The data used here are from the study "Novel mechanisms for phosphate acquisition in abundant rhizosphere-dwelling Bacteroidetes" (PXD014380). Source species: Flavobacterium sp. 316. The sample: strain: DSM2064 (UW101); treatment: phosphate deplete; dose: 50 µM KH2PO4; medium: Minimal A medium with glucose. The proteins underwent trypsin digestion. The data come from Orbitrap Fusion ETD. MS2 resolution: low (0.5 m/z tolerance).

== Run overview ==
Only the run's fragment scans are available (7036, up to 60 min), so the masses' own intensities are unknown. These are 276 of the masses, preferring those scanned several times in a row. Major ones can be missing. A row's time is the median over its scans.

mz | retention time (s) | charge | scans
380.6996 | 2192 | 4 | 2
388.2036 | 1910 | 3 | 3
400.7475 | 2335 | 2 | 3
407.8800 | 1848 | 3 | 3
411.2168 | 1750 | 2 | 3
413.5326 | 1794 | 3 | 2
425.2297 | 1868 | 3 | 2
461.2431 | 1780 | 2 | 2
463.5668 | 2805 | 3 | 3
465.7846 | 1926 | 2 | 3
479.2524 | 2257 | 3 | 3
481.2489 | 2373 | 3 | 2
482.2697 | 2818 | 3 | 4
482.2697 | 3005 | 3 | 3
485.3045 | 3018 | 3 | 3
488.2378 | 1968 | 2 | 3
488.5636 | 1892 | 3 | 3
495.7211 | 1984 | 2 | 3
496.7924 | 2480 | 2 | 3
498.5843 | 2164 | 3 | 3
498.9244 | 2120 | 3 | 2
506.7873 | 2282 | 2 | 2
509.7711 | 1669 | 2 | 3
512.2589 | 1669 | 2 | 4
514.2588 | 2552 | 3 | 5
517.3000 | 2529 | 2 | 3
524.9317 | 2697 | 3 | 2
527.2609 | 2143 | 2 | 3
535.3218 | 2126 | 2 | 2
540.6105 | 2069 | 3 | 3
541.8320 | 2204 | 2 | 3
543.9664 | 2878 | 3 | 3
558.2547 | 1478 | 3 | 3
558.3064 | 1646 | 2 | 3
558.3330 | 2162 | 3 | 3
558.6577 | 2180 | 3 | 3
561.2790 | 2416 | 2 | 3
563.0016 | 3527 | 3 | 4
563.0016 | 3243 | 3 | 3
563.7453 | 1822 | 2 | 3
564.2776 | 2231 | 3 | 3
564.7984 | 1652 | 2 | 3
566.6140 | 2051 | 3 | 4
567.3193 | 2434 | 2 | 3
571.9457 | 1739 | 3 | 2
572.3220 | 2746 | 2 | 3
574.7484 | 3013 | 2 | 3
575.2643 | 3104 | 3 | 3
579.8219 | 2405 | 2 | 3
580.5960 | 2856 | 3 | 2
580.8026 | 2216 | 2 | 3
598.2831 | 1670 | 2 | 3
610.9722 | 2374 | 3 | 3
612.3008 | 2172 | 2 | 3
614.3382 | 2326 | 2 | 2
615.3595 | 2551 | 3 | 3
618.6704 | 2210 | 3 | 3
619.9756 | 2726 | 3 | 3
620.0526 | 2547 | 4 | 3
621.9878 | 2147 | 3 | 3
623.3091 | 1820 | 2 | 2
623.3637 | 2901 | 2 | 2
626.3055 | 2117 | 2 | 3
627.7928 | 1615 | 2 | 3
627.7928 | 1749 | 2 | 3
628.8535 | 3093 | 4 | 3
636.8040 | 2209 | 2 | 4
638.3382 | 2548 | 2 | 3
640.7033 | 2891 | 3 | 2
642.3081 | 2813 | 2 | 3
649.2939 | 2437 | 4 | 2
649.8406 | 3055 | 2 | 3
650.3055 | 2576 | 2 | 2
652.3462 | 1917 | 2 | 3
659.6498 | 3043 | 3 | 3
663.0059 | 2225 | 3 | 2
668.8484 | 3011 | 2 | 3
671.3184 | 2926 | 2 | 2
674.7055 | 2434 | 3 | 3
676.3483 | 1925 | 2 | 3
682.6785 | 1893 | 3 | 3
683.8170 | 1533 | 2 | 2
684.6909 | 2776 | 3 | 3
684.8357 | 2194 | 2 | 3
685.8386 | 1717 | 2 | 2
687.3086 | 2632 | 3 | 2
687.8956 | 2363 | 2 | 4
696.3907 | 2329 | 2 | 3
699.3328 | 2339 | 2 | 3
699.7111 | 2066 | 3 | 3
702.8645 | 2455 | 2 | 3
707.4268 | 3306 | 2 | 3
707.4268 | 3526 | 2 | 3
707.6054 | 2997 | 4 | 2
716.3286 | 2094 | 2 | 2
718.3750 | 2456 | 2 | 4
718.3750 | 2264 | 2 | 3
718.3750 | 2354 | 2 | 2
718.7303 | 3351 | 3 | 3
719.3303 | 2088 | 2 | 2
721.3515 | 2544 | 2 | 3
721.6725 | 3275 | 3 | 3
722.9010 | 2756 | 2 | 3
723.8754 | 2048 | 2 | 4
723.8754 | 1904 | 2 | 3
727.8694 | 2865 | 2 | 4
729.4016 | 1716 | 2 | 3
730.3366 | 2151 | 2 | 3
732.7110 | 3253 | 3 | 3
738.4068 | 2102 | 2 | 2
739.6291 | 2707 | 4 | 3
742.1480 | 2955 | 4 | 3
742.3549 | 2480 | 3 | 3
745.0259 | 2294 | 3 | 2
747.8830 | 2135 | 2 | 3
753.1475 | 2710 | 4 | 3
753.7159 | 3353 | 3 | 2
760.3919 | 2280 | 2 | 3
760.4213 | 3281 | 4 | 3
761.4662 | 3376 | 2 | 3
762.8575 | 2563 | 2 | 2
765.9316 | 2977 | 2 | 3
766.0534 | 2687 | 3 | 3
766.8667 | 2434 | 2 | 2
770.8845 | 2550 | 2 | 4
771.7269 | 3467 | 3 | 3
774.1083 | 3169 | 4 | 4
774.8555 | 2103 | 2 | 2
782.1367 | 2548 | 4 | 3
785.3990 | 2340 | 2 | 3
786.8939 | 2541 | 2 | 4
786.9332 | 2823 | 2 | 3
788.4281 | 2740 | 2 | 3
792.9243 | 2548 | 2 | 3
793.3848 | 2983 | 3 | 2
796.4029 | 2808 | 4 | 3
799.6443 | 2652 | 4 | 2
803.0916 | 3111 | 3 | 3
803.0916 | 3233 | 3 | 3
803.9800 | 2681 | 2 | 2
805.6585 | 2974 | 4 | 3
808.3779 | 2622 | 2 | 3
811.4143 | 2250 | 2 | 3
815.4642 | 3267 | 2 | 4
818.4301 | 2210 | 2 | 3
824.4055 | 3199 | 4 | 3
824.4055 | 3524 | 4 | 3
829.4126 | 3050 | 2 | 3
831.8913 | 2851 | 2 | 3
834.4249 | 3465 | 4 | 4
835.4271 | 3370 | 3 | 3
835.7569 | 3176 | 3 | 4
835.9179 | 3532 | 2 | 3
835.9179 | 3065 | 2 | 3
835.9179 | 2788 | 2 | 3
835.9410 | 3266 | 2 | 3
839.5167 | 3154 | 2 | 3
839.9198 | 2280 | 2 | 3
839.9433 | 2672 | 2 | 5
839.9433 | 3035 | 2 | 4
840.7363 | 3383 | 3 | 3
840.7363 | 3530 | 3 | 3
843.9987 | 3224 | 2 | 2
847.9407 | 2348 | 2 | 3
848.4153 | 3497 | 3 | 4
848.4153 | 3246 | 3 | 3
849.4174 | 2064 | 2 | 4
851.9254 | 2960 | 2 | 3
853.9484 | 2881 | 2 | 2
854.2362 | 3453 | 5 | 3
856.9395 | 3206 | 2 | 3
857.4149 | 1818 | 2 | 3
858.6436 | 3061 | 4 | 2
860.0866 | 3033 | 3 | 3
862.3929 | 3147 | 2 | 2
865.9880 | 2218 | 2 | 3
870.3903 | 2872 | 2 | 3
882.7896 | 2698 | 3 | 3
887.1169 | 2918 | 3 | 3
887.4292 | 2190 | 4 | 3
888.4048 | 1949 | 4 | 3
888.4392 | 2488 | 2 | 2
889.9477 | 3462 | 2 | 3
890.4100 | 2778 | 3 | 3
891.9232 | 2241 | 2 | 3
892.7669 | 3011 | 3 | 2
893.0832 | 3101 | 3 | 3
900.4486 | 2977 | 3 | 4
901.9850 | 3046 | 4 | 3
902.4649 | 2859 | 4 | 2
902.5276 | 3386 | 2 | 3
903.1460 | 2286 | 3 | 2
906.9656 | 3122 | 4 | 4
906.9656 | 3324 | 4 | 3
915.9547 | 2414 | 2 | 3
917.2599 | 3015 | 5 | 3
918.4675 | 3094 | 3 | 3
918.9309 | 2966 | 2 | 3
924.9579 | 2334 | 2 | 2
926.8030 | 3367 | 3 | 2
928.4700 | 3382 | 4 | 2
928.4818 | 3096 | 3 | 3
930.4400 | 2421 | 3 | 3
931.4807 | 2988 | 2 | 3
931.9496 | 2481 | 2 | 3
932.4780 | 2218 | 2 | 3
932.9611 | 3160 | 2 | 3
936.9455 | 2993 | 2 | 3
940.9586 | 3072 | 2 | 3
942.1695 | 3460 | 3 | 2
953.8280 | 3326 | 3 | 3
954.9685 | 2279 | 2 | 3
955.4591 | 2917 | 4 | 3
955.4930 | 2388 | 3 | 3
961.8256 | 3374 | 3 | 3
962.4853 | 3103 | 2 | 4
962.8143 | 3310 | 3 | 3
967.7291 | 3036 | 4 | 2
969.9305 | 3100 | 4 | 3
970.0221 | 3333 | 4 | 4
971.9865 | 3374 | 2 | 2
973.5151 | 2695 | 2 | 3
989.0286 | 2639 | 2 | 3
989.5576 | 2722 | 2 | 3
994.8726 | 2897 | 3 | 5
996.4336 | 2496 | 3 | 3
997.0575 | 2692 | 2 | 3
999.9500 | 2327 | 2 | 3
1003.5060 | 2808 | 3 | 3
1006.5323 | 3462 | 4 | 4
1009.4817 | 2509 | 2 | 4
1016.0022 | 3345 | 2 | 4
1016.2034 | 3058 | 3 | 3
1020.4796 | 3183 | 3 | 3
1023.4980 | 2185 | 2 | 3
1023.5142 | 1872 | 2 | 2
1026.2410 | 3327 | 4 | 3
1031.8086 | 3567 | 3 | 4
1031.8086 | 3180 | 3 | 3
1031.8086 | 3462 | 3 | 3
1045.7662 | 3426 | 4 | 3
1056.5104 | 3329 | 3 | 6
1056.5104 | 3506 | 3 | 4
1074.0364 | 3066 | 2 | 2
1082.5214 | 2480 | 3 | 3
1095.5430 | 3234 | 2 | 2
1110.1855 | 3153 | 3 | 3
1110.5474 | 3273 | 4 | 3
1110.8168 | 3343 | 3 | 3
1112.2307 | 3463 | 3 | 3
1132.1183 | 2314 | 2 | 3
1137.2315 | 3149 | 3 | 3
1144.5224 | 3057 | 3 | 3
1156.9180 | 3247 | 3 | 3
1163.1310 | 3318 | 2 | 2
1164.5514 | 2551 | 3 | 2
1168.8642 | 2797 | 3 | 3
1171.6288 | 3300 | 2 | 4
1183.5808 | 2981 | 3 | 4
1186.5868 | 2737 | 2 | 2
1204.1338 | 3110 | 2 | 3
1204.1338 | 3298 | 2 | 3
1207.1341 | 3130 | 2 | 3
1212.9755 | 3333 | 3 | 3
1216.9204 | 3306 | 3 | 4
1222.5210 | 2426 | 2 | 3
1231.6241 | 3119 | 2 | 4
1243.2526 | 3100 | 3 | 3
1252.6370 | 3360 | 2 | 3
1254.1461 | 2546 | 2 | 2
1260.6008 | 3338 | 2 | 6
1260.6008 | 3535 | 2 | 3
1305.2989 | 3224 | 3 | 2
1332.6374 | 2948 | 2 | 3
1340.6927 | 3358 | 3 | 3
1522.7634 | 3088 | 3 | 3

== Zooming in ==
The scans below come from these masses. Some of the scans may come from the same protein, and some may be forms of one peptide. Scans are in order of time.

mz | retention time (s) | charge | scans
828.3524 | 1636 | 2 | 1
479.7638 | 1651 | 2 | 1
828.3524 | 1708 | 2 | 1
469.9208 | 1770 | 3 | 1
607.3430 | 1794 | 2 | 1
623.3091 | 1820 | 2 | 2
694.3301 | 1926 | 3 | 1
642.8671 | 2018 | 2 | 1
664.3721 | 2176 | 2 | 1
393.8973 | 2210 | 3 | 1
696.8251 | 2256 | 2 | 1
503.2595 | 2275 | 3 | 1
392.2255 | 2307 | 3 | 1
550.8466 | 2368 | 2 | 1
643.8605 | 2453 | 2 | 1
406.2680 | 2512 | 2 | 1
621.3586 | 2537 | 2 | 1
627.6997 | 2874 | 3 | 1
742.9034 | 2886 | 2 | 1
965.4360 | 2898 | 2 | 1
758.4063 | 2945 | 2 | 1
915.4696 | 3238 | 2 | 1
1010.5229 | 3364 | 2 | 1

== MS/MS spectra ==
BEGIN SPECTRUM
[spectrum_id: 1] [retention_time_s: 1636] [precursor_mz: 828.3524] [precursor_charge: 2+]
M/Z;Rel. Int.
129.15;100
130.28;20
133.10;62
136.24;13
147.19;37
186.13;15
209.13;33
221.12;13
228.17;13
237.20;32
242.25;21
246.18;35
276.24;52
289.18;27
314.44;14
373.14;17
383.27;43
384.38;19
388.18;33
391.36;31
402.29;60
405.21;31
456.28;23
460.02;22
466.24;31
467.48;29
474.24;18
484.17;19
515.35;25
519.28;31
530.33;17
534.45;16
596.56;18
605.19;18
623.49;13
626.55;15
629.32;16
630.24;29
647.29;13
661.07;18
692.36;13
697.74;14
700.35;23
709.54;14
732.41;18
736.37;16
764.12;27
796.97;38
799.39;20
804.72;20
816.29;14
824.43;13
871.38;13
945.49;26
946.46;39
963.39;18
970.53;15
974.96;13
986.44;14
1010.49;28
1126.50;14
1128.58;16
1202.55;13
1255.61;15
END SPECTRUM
Labelled peaks:
  129.15 b2
  136.24 immonium Y
  147.19 y1
  228.17 y2-H2O
  246.18 y2
  289.18 b3
  383.27 y3
  519.28 b5
  530.33 y4
  629.32 b6-H2O
  630.24 b6-NH3
  647.29 b6
  824.43 y6
  945.49 b9-H2O
  963.39 b9
  1126.50 b10
  1255.61 b11-H2O
Leading candidate: GAC(cam)DDKGQMYM(ox)HVK (prob. 98%)

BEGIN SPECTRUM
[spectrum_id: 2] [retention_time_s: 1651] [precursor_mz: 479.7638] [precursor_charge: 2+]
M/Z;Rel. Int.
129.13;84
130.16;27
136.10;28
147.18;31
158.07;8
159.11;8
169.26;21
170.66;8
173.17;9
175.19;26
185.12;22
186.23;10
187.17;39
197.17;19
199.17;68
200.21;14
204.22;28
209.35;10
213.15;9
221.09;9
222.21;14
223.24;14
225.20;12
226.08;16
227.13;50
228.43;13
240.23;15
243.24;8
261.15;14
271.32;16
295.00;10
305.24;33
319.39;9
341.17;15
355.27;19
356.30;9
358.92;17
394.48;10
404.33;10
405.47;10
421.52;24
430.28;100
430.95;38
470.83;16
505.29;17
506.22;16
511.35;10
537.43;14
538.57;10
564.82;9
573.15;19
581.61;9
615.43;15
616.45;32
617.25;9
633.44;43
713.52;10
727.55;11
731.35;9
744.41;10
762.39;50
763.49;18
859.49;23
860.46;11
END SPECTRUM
Labelled peaks:
  129.13 y1-H2O
  147.18 y1
  169.26 a2
  187.17 y2-NH3
  197.17 b2
  204.22 y2
  305.24 y3
  404.33 y4
  430.28 y8²⁺
  470.83 precursor-H2O²⁺
  505.29 y5
  615.43 y6-H2O
  633.44 y6
  744.41 y7-H2O
  762.39 y7
  763.49 y7+i
  859.49 y8
  860.46 y8+i
Leading candidate: VPEQTVTGK (prob. 99%)

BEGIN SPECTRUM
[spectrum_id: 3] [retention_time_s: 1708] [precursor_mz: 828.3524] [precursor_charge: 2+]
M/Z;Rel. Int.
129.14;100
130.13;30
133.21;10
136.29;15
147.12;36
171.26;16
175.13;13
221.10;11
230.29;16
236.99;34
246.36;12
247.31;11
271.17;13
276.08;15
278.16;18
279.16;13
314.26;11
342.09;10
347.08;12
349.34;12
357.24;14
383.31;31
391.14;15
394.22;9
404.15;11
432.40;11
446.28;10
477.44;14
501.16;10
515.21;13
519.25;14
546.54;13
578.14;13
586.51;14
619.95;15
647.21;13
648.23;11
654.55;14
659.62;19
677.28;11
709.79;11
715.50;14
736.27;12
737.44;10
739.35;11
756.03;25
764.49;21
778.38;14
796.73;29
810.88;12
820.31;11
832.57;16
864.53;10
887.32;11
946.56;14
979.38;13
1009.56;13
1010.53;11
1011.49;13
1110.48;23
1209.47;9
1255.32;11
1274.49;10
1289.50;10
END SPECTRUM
Same precursor as scan 1. A modification may sit on another residue here, which would move the fragments between the two sites. The peaks in common include scan 1's b2, b5, b6, y1, y2 and y3.
Labelled peaks:
  129.14 b2
  147.12 y1
  246.36 y2
  271.17 b3-H2O
  383.31 y3
  404.15 b4
  501.16 b5-H2O
  519.25 b5
  647.21 b6
  677.28 y5
  764.49 y12²⁺
  979.38 b9
  1009.56 y8
Leading candidate: GAC(cam)DDKGQM(ox)YMHVK (prob. 95%); or GAC(cam)DDKGQMYM(ox)HVK (prob. 5%)

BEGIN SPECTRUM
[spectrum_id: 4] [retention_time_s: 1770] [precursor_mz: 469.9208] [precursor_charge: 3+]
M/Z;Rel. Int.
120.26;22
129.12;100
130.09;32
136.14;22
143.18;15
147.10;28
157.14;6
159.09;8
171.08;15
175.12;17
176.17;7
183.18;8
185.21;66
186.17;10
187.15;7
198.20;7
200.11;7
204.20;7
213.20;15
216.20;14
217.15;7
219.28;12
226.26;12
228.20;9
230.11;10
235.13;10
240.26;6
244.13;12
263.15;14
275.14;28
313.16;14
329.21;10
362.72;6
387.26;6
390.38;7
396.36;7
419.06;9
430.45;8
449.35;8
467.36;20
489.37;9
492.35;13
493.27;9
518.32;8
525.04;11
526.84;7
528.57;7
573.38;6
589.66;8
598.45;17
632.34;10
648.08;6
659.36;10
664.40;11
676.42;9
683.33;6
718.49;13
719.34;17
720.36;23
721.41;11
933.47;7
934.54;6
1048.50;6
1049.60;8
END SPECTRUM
Labelled peaks:
  120.26 immonium F
  129.12 y1-H2O
  147.10 y1
  185.21 a2
  213.20 b2
  240.26 y6³⁺
  275.14 y2
  390.38 y3
  467.36 y8²⁺
  489.37 y4
  525.04 y9²⁺
  598.45 y10²⁺
  648.08 y11²⁺
  718.49 y6
  933.47 y8
  1048.50 y9
Leading candidate: IVFDSKNDVDKK (prob. 99%)

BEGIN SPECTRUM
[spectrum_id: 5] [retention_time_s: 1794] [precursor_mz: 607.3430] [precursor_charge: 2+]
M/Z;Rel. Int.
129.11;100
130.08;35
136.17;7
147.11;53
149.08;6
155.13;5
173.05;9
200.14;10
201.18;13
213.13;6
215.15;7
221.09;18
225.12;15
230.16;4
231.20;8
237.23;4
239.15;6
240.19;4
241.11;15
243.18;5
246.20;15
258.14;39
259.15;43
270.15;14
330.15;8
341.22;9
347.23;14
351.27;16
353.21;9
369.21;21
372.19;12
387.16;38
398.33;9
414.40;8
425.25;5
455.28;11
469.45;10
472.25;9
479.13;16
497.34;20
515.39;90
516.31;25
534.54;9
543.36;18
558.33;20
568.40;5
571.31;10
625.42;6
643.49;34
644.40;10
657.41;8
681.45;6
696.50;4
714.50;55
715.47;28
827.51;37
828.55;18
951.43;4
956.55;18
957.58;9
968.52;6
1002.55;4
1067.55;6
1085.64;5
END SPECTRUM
Labelled peaks: nothing assigned
Leading candidate: none found

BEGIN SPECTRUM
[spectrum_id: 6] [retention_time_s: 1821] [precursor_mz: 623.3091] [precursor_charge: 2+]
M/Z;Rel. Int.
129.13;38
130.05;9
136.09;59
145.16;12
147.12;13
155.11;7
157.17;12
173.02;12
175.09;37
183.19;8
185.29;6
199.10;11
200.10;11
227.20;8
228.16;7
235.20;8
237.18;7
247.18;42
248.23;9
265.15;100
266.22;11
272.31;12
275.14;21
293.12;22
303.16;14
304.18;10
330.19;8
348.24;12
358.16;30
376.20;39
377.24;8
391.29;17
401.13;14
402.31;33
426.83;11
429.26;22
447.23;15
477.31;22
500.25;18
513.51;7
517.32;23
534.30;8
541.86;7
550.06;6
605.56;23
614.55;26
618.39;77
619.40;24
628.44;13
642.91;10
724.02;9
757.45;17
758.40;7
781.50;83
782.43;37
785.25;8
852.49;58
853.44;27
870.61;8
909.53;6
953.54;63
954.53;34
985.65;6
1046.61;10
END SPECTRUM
Labelled peaks:
  136.09 immonium Y
  157.17 y1-H2O
  175.09 y1
  265.15 a2
  275.14 b2-H2O
  293.12 b2
  303.16 y2
  376.20 b3-H2O
  377.24 b3-H2O+i
  391.29 y6²⁺
  402.31 y3
  426.83 y7²⁺
  447.23 b4-H2O
  477.31 y8²⁺
  517.32 y4
  614.55 precursor-H2O²⁺
  618.39 y5
  619.40 y5+i
  781.50 y6
  782.43 y6+i
  852.49 y7
  853.44 y7+i
  953.54 y8
  954.53 y8+i
Leading candidate: EYTAYTDVKR (prob. 99%)

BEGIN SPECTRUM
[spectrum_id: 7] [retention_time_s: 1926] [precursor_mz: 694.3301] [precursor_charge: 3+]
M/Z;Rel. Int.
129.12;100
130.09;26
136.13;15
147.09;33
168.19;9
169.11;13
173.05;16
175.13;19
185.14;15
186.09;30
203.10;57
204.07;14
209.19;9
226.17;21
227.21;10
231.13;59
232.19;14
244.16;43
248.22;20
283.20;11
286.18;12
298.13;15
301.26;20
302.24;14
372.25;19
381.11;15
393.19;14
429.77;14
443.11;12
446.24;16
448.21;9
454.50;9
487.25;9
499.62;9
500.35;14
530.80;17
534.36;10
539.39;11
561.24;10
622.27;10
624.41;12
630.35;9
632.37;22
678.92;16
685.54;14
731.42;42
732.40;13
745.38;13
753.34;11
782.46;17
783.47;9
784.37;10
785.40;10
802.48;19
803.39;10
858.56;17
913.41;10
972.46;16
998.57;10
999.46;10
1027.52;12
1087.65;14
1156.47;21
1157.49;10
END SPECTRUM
Labelled peaks:
  129.12 y1-H2O
  136.13 immonium Y
  147.09 y1
  169.11 b2-NH3
  186.09 b2
  226.17 y2-H2O
  244.16 y2
  301.26 b3
  372.25 y3
  446.24 b4-H2O
  487.25 y4
  561.24 b5-NH3
  624.41 y5
  678.92 y12²⁺
  913.41 y8
  1027.52 y9
  1156.47 y10
  1157.49 y10+i
Leading candidate: GKDYNFTVENM(ox)AAHDKPK (prob. 98%)

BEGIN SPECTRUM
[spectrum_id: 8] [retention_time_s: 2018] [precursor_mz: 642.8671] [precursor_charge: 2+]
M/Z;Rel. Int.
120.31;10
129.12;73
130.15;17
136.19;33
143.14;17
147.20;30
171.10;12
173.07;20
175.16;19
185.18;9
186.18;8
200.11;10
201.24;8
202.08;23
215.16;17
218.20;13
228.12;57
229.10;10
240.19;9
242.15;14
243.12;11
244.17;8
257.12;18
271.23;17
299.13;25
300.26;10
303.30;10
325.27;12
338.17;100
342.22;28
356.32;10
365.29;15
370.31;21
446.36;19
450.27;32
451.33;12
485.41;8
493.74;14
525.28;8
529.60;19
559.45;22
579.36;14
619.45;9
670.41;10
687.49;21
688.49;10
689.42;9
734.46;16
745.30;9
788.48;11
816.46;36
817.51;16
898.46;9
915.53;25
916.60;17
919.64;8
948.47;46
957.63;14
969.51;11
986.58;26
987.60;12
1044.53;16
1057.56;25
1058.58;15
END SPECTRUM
Labelled peaks:
  129.12 y1-H2O
  147.20 y1
  200.11 a3 or y2-H2O
  218.20 y2
  228.12 b3
  271.23 a4
  299.13 b4
  342.22 a5
  370.31 b5
  446.36 y4
  529.60 y10²⁺
  559.45 y5
  670.41 y6-NH3
  687.49 y6
  688.49 y6+i
  816.46 y7
  817.51 y7+i
  915.53 y8
  916.60 y8+i
  969.51 y9-NH3
  986.58 y9
  987.60 y9+i
  1057.56 y10
  1058.58 y10+i
Leading candidate: GGIAAVEKLNNAK (prob. 99%)

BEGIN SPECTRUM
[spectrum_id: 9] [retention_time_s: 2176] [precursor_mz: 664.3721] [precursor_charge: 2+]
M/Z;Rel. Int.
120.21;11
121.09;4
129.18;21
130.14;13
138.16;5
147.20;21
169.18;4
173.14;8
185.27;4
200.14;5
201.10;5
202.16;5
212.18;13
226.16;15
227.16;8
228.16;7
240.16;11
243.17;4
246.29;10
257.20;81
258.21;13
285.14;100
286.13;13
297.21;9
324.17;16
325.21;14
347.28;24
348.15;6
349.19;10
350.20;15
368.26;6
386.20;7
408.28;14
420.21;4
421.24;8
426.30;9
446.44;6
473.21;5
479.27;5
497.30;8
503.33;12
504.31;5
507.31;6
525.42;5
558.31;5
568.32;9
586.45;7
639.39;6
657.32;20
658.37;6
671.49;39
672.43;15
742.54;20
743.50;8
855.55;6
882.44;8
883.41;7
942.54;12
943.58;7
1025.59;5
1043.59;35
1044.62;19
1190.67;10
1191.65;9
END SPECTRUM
Labelled peaks:
  120.21 immonium F
  129.18 y1-H2O
  147.20 y1
  246.29 y2
  257.20 a2
  285.14 b2
  347.28 y3
  368.26 b3-H2O
  386.20 b3
  446.44 y4
  473.21 b4
  503.33 y5
  504.31 y5+i
  558.31 a5
  568.32 b5-H2O
  586.45 b5
  639.39 b6-H2O
  657.32 b6
  658.37 b6+i
  671.49 y7
  672.43 y7+i
  742.54 y8
  743.50 y8+i
  855.55 y9
  882.44 b9
  942.54 y10
  943.58 y10+i
  1025.59 y11-H2O
  1043.59 y11
  1044.62 y11+i
  1190.67 y12
  1191.65 y12+i
Leading candidate: HFTSLAPAGVTVK (prob. 99%)

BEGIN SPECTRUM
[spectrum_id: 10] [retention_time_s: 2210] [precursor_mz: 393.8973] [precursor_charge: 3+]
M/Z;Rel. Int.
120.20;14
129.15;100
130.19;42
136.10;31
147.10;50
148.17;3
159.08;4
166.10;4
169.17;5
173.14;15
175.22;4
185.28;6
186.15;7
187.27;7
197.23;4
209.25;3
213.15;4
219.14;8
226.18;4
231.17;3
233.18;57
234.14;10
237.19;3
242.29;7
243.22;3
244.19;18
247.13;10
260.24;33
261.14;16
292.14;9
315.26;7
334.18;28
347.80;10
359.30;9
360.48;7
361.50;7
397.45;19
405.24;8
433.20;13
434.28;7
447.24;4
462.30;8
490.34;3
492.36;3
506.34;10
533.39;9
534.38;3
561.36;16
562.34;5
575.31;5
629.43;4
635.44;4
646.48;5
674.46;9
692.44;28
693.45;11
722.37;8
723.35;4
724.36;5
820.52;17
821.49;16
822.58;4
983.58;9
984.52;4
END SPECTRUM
Labelled peaks:
  120.20 immonium F
  129.15 y1-H2O
  136.10 immonium Y
  147.10 y1
  169.17 a2
  197.23 b2
  242.29 y2-H2O
  260.24 y2
  359.30 y3
  492.36 y8²⁺
  506.34 y4
  635.44 y5
  674.46 b6 or y6-H2O
  692.44 y6
  693.45 y6+i
  820.52 y7
  983.58 y8
  984.52 y8+i
Leading candidate: VPYKGEFVLK (prob. 99%)

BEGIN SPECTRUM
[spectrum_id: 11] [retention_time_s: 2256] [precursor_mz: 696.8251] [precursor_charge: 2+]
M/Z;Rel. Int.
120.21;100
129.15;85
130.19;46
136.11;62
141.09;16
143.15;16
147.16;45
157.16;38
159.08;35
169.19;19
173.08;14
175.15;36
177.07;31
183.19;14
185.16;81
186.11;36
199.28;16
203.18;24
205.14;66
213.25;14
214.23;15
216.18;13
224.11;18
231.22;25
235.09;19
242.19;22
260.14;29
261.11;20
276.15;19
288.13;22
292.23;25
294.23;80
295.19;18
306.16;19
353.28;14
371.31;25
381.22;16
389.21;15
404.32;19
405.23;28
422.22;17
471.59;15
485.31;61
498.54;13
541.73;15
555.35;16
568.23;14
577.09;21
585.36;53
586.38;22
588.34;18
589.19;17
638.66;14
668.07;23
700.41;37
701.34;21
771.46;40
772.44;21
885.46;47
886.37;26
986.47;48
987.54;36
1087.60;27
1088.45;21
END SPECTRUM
Labelled peaks: nothing assigned
Leading candidate: no peptide assigned

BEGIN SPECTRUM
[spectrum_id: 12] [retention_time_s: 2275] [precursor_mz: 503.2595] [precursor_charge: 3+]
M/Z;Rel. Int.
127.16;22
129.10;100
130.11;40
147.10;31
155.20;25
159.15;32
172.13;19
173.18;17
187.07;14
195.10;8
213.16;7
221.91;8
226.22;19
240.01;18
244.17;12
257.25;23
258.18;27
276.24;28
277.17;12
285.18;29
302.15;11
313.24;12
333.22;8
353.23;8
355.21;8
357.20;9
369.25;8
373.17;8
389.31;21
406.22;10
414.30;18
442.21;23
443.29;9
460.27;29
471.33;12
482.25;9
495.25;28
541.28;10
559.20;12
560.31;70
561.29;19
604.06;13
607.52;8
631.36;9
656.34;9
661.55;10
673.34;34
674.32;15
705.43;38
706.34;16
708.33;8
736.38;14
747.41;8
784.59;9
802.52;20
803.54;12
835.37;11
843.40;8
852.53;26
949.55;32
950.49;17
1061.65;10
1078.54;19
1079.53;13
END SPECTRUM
Labelled peaks:
  129.10 y1-H2O
  147.10 y1
  159.15 a2
  187.07 b2
  258.18 y2-H2O
  276.24 y2
  302.15 b3
  389.31 y3
  541.28 b5-H2O
  559.20 b5
  560.31 y5
  561.29 y5+i
  604.06 y10²⁺
  656.34 y6-NH3
  661.55 y11²⁺
  673.34 y6
  674.32 y6+i
  802.52 y7
  803.54 y7+i
  835.37 b7
  949.55 y8
  950.49 y8+i
  1078.54 y9
  1079.53 y9+i
Leading candidate: VSDKEFEIGNIEK (prob. 99%)

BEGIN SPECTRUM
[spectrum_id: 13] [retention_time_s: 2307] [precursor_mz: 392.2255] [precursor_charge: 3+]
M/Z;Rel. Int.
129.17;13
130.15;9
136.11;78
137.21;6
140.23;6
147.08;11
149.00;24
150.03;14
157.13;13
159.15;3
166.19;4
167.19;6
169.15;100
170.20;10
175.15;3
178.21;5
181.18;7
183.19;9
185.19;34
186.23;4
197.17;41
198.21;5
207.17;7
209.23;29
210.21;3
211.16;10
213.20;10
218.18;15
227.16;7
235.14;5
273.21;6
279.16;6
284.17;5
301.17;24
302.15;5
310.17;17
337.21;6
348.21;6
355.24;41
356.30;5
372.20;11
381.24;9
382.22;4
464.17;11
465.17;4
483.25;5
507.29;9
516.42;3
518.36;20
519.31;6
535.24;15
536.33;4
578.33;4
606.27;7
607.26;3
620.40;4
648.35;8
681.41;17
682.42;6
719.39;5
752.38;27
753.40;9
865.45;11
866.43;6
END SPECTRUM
Labelled peaks:
  129.17 y1-H2O
  136.11 immonium Y
  147.08 y1
  178.21 y3²⁺
  183.19 a2
  211.16 b2
  218.18 y2
  310.17 b3
  337.21 y3-H2O
  355.24 y3
  356.30 y3+i
  518.36 y4
  519.31 y4+i
  681.41 y5
  682.42 y5+i
  752.38 y6
  753.40 y6+i
  865.45 y7
  866.43 y7+i
Leading candidate: LPVLAYYHAK (prob. 99%)

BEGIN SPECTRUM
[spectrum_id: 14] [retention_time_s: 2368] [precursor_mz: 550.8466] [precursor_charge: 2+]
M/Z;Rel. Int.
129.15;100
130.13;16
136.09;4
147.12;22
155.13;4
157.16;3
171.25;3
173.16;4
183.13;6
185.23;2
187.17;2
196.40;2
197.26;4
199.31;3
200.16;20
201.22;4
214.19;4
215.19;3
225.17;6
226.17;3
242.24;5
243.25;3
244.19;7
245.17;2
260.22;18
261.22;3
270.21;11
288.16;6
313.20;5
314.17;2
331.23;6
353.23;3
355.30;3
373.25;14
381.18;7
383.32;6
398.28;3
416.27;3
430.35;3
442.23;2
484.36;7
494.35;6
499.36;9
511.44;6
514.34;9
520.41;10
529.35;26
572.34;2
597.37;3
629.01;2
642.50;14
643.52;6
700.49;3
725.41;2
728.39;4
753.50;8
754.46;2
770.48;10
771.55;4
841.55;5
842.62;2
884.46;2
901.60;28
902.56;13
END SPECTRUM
Labelled peaks:
  129.15 y1-H2O
  147.12 y1
  183.13 b2-NH3
  200.16 b2
  242.24 y2-H2O
  260.22 y2
  313.20 b3-H2O
  331.23 b3
  355.30 y3-H2O
  373.25 y3
  442.23 b4-NH3
  529.35 y5
  572.34 b5
  642.50 y6
  643.52 y6+i
  728.39 b7
  753.50 y7-NH3
  754.46 y7-NH3+i
  770.48 y7
  771.55 y7+i
  841.55 b8
  842.62 b8+i
  901.60 y8
  902.56 y8+i
Leading candidate: AKMQLGVLLK (prob. 99%)

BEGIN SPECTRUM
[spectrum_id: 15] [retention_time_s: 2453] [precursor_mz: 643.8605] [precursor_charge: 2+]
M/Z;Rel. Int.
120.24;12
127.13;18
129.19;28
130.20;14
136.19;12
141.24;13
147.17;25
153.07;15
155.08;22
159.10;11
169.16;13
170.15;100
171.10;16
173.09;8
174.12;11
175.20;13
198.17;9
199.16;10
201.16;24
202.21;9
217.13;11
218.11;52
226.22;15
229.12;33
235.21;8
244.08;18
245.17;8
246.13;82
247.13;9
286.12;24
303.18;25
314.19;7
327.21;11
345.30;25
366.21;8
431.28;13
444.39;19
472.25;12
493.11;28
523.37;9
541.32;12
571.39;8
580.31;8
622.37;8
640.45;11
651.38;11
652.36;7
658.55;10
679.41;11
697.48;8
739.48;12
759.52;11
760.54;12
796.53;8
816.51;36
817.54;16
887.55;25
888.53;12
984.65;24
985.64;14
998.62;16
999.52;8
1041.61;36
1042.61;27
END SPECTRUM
Labelled peaks:
  129.19 y1-H2O
  147.17 y1
  218.11 a2
  229.12 b2-NH3
  246.13 b2 or y2
  286.12 b3-NH3
  303.18 b3
  327.21 y3-H2O
  345.30 y3
  444.39 y4
  640.45 y6-H2O
  658.55 y6
  759.52 y7
  816.51 y8
  817.54 y8+i
  887.55 y9
  888.53 y9+i
  984.65 y10
  985.64 y10+i
  1041.61 y11 or b11
Leading candidate: NMGPAGTTLVVVK (prob. 99%)

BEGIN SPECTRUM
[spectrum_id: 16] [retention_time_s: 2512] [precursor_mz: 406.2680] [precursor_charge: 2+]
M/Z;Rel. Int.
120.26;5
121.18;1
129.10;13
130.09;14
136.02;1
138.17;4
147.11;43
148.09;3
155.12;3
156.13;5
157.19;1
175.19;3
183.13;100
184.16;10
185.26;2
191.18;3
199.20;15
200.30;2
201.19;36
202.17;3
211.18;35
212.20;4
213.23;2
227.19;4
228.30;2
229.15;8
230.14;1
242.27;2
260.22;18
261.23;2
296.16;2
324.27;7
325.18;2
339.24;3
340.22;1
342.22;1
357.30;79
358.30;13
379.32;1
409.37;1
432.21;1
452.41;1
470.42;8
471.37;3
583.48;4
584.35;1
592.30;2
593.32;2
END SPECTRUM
Labelled peaks:
  129.10 y1-H2O
  130.09 y1-NH3
  147.11 y1
  201.19 a2
  211.18 b2-H2O
  229.15 b2
  242.27 y2-H2O
  260.22 y2
  324.27 b3-H2O
  339.24 y3-H2O
  357.30 y3
  358.30 y3+i
  470.42 y4
  471.37 y4+i
  583.48 y5
  584.35 y5+i
Leading candidate: EVLIPIK (prob. 99%)

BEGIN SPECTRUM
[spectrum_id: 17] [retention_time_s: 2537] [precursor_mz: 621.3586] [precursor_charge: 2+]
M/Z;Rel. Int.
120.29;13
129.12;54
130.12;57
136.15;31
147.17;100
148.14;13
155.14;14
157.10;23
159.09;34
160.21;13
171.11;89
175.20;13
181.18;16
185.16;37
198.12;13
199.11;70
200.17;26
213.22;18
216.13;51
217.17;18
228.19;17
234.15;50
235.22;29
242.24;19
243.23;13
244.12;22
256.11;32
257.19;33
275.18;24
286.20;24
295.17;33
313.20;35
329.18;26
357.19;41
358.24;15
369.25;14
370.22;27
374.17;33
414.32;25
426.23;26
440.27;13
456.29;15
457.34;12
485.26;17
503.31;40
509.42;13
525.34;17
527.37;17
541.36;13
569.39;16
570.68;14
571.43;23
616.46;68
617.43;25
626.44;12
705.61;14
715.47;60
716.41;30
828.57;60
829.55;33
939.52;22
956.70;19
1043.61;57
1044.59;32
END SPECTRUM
Labelled peaks:
  129.12 y1-H2O
  147.17 y1
  171.11 a2
  181.18 b2-H2O
  199.11 b2
  242.24 y2-H2O
  286.20 b3
  374.17 y3
  414.32 b4
  485.26 y4-H2O
  503.31 y4
  527.37 b5
  616.46 y5
  617.43 y5+i
  626.44 b6
  715.47 y6
  716.41 y6+i
  828.57 y7
  829.55 y7+i
  956.70 y8
  1043.61 y9
  1044.59 y9+i
Leading candidate: TPSQLVLENIK (prob. 99%)

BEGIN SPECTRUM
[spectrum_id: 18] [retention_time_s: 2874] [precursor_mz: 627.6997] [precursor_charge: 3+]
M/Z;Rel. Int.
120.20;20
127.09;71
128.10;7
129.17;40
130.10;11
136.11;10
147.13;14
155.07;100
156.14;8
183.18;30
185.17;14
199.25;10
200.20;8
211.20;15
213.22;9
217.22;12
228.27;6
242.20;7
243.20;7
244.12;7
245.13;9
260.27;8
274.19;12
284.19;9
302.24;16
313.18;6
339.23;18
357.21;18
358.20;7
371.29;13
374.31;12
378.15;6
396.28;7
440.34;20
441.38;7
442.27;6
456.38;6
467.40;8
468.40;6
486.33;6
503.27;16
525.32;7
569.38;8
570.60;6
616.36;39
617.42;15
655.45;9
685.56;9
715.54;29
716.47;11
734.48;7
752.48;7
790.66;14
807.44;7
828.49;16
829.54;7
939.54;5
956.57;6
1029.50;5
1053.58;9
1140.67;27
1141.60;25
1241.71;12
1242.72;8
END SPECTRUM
Against scan 17, this peptide measures about 639.37 Da heavier. Shared peaks include scan 17's y1, y3, y4, y5, y6, y7 and y8. Moved by the same mass: that scan's b4 to 1053.58 (b10 here).
Labelled peaks:
  120.20 immonium F
  127.09 a2
  129.17 y1-H2O
  147.13 y1
  155.07 b2
  242.20 y2-H2O
  243.20 y2-NH3
  260.27 y2
  274.19 a3
  284.19 b3-H2O
  302.24 b3
  357.21 y3-NH3
  371.29 b7²⁺ or a4
  374.31 y3
  486.33 y4-NH3
  503.27 y4
  616.36 y5
  617.42 y5+i
  685.56 y12²⁺
  715.54 y6
  716.47 y6+i
  790.66 y14²⁺
  828.49 y7
  829.54 y7+i
  939.54 y8-NH3
  956.57 y8
  1053.58 b10
  1140.67 y10
  1241.71 y11
  1242.72 y11+i
Leading candidate: GPFPIKTPSQLVLENIK (prob. 99%)

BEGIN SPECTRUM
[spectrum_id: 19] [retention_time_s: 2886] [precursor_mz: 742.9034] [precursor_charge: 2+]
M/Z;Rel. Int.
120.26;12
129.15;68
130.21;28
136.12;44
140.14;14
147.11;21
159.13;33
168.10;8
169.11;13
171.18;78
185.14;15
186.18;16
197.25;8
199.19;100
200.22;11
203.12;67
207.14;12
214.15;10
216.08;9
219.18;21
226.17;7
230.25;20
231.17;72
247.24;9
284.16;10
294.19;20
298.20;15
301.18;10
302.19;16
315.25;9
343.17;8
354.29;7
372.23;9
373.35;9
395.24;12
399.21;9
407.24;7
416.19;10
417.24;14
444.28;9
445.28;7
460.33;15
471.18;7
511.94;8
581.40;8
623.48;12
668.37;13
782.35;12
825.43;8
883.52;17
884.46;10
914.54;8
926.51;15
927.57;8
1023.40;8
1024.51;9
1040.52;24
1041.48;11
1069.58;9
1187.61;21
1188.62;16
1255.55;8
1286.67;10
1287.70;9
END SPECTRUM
Labelled peaks:
  129.15 y1-H2O
  136.12 immonium Y
  147.11 y1
  171.18 a2
  199.19 b2
  298.20 b3
  373.35 y3
  417.24 a4
  445.28 b4
  460.33 y4
  623.48 y5
  825.43 y7
  926.51 y8
  927.57 y8+i
  1040.52 y9
  1041.48 y9+i
  1187.61 y10
  1188.62 y10+i
  1286.67 y11
  1287.70 y11+i
Leading candidate: VVVFNTSDYSLIK (prob. 99%)

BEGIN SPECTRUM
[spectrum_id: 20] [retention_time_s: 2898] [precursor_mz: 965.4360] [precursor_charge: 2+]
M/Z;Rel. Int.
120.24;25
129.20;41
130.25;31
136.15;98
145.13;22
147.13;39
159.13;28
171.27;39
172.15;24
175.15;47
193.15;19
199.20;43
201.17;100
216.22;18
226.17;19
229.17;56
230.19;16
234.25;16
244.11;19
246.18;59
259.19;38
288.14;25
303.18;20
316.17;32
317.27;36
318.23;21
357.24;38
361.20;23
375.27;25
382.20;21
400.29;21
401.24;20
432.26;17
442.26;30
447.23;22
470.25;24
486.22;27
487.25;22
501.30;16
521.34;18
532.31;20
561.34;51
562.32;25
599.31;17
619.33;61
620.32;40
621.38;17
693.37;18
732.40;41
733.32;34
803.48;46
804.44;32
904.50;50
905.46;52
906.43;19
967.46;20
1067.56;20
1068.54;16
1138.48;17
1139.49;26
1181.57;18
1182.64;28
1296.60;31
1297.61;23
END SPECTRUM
Labelled peaks:
  120.24 immonium F
  129.20 y1-H2O
  147.13 y1
  159.13 immonium W
  201.17 a2
  229.17 b2
  246.18 y2
  288.14 a3
  316.17 b3
  357.24 y3-H2O
  375.27 y3
  470.25 b5-NH3
  487.25 b5
  532.31 y9-H2O²⁺
  561.34 y4
  562.32 y4+i
  967.46 y8
  1138.48 y10
  1296.60 y12
  1297.61 y12+i
Leading candidate: DLSGNFGTGNSSTMWEVK (prob. 99%)

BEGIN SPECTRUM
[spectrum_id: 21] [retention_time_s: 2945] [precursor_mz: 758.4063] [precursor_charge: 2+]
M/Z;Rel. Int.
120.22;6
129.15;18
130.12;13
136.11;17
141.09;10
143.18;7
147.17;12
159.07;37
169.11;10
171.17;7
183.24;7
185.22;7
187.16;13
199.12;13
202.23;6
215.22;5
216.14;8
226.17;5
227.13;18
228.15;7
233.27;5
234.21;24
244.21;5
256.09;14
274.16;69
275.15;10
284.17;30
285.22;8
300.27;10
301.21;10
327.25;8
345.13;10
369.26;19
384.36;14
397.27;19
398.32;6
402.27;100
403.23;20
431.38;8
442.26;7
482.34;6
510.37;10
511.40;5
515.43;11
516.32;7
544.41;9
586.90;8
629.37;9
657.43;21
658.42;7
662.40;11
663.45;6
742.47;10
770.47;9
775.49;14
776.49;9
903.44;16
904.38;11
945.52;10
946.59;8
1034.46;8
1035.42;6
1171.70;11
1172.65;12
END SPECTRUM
Labelled peaks:
  120.22 immonium F
  129.15 y1-H2O
  141.09 b2-H2O
  147.17 y1
  159.07 b2
  216.14 y2-H2O
  234.21 y2
  256.09 b3-H2O
  274.16 b3
  327.25 b4-H2O
  345.13 b4
  402.27 y4
  403.23 y4+i
  442.26 b5
  515.43 y5
  662.40 y6
  663.45 y6+i
  775.49 y7
  776.49 y7+i
  945.52 y9
  946.59 y9+i
  1171.70 y11
Leading candidate: TGDAPEGILFIPASK (prob. 99%)

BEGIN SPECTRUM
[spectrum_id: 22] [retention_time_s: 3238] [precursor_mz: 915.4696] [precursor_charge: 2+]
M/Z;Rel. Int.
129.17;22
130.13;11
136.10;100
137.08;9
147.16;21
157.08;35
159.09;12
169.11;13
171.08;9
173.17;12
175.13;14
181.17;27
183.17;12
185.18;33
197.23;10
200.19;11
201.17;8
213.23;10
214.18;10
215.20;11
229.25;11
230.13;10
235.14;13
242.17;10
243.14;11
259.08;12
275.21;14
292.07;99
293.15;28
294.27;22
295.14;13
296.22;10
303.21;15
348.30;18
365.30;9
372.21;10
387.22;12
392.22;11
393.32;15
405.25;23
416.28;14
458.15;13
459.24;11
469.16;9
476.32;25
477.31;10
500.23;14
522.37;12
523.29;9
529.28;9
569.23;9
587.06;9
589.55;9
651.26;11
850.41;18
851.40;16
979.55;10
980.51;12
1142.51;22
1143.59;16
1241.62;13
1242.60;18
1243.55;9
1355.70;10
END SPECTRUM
Labelled peaks: nothing assigned
Leading candidate: not identified

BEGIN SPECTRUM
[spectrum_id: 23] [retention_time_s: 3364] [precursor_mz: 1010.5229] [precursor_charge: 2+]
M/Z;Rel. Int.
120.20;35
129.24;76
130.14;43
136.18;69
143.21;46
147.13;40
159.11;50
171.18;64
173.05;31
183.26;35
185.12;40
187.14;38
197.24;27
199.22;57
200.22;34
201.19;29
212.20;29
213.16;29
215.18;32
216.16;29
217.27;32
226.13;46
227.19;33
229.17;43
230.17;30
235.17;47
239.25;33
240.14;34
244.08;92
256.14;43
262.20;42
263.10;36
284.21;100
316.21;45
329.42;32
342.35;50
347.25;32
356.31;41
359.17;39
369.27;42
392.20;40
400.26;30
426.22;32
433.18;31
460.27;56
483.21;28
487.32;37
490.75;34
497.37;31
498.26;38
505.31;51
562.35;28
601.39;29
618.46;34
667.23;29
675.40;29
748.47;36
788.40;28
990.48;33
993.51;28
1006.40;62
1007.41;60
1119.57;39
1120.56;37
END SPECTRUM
Labelled peaks:
  120.20 immonium F
  143.21 a2
  147.13 y1
  171.18 b2
  226.13 y2-H2O
  244.08 y2
  256.14 a3
  284.21 b3
  487.32 y4
  601.39 y5
  748.47 y6
  788.40 b7
  1006.40 y9
  1119.57 y10
Leading candidate: GLLIDFEIIGSNFNNEPK (prob. 99%)

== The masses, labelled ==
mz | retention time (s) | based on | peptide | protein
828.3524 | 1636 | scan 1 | GAC(cam)DDKGQMYM(ox)HVK | Acetylornithine deacetylase/Succinyl-diaminopimelate desuccinylase (A0A1G5B7J1)
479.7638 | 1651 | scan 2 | VPEQTVTGK | Por secretion system C-terminal sorting domain-containing protein (A0A444VSI7)
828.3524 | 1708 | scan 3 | GAC(cam)DDKGQM(ox)YMHVK (site uncertain) | Acetylornithine deacetylase/Succinyl-diaminopimelate desuccinylase (A0A1G5B7J1)
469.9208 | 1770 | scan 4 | IVFDSKNDVDKK | Choice-of-anchor I domain-containing protein (A0AAC9D669)
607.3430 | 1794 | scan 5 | not assigned | -
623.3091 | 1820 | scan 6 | EYTAYTDVKR | Choice-of-anchor I domain-containing protein (A0AAC9D669)
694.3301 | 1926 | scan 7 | GKDYNFTVENM(ox)AAHDKPK | Putative outermembrane protein (A0A444VSC7)
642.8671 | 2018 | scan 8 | GGIAAVEKLNNAK | serC
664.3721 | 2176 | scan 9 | HFTSLAPAGVTVK | Acetylornithine deacetylase/Succinyl-diaminopimelate desuccinylase (A0A1G5B7J1)
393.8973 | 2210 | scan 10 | VPYKGEFVLK | Por secretion system C-terminal sorting domain-containing protein (A0A444VSI7)
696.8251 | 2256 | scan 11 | not assigned | -
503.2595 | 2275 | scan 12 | VSDKEFEIGNIEK | Por secretion system C-terminal sorting domain-containing protein (A0A444VSI7)
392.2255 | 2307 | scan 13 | LPVLAYYHAK | Por secretion system C-terminal sorting domain-containing protein (A0A444VSI7)
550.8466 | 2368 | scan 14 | AKMQLGVLLK | TPR repeat-containing protein (A0A444VZX4)
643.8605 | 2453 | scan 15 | NMGPAGTTLVVVK | serC
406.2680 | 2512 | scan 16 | EVLIPIK | Por secretion system C-terminal sorting domain-containing protein (A0A444VSI7)
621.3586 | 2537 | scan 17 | TPSQLVLENIK | Intradiol ring-cleavage dioxygenase (A0A444VTF9)
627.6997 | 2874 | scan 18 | GPFPIKTPSQLVLENIK | Intradiol ring-cleavage dioxygenase (A0A444VTF9)
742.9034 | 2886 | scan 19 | VVVFNTSDYSLIK | a variant or close relative of Choice-of-anchor I domain-containing protein (A0AAC9D669)
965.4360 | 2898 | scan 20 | DLSGNFGTGNSSTMWEVK | Por secretion system C-terminal sorting domain-containing protein (A0A444VSI7)
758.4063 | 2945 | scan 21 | TGDAPEGILFIPASK | Choice-of-anchor I domain-containing protein (A0AAC9D669)
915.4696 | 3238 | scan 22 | not assigned | -
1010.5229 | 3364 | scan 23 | GLLIDFEIIGSNFNNEPK | Por secretion system C-terminal sorting domain-containing protein (A0A444VSI7)

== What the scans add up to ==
- Scans 1, 3 and 9: 2 peptides of Acetylornithine deacetylase/Succinyl-diaminopimelate desuccinylase (BB050_01256, A0A1G5B7J1, Flavobacterium anhuiense). These scans cover residues 122-135 and 350-362 of its 462 residues.
- Scans 2, 10, 12, 13, 16, 20 and 23: 7 peptides of Por secretion system C-terminal sorting domain-containing protein (NU08_4542, A0A444VSI7, Flavobacterium anhuiense). These scans cover residues 456-464, 934-943, 1010-1019, 1838-1855, 2359-2376, 2442-2448 and 2539-2551 of its 2759 residues.
- Scans 4, 6, 19 and 21: 4 peptides of Choice-of-anchor I domain-containing protein (BB050_04236, A0AAC9D669, Flavobacterium anhuiense) or of its close relatives.
- Scans 8 and 15: 2 peptides of Phosphoserine aminotransferase (serC, A0A444VUA8, Flavobacterium anhuiense). These scans cover residues 194-206 and 255-267 of its 356 residues.
- Scans 17 and 18: 2 peptides of Intradiol ring-cleavage dioxygenase (NU08_4037, A0A444VTF9, Flavobacterium anhuiense). These scans cover residues 54-70 of its 236 residues.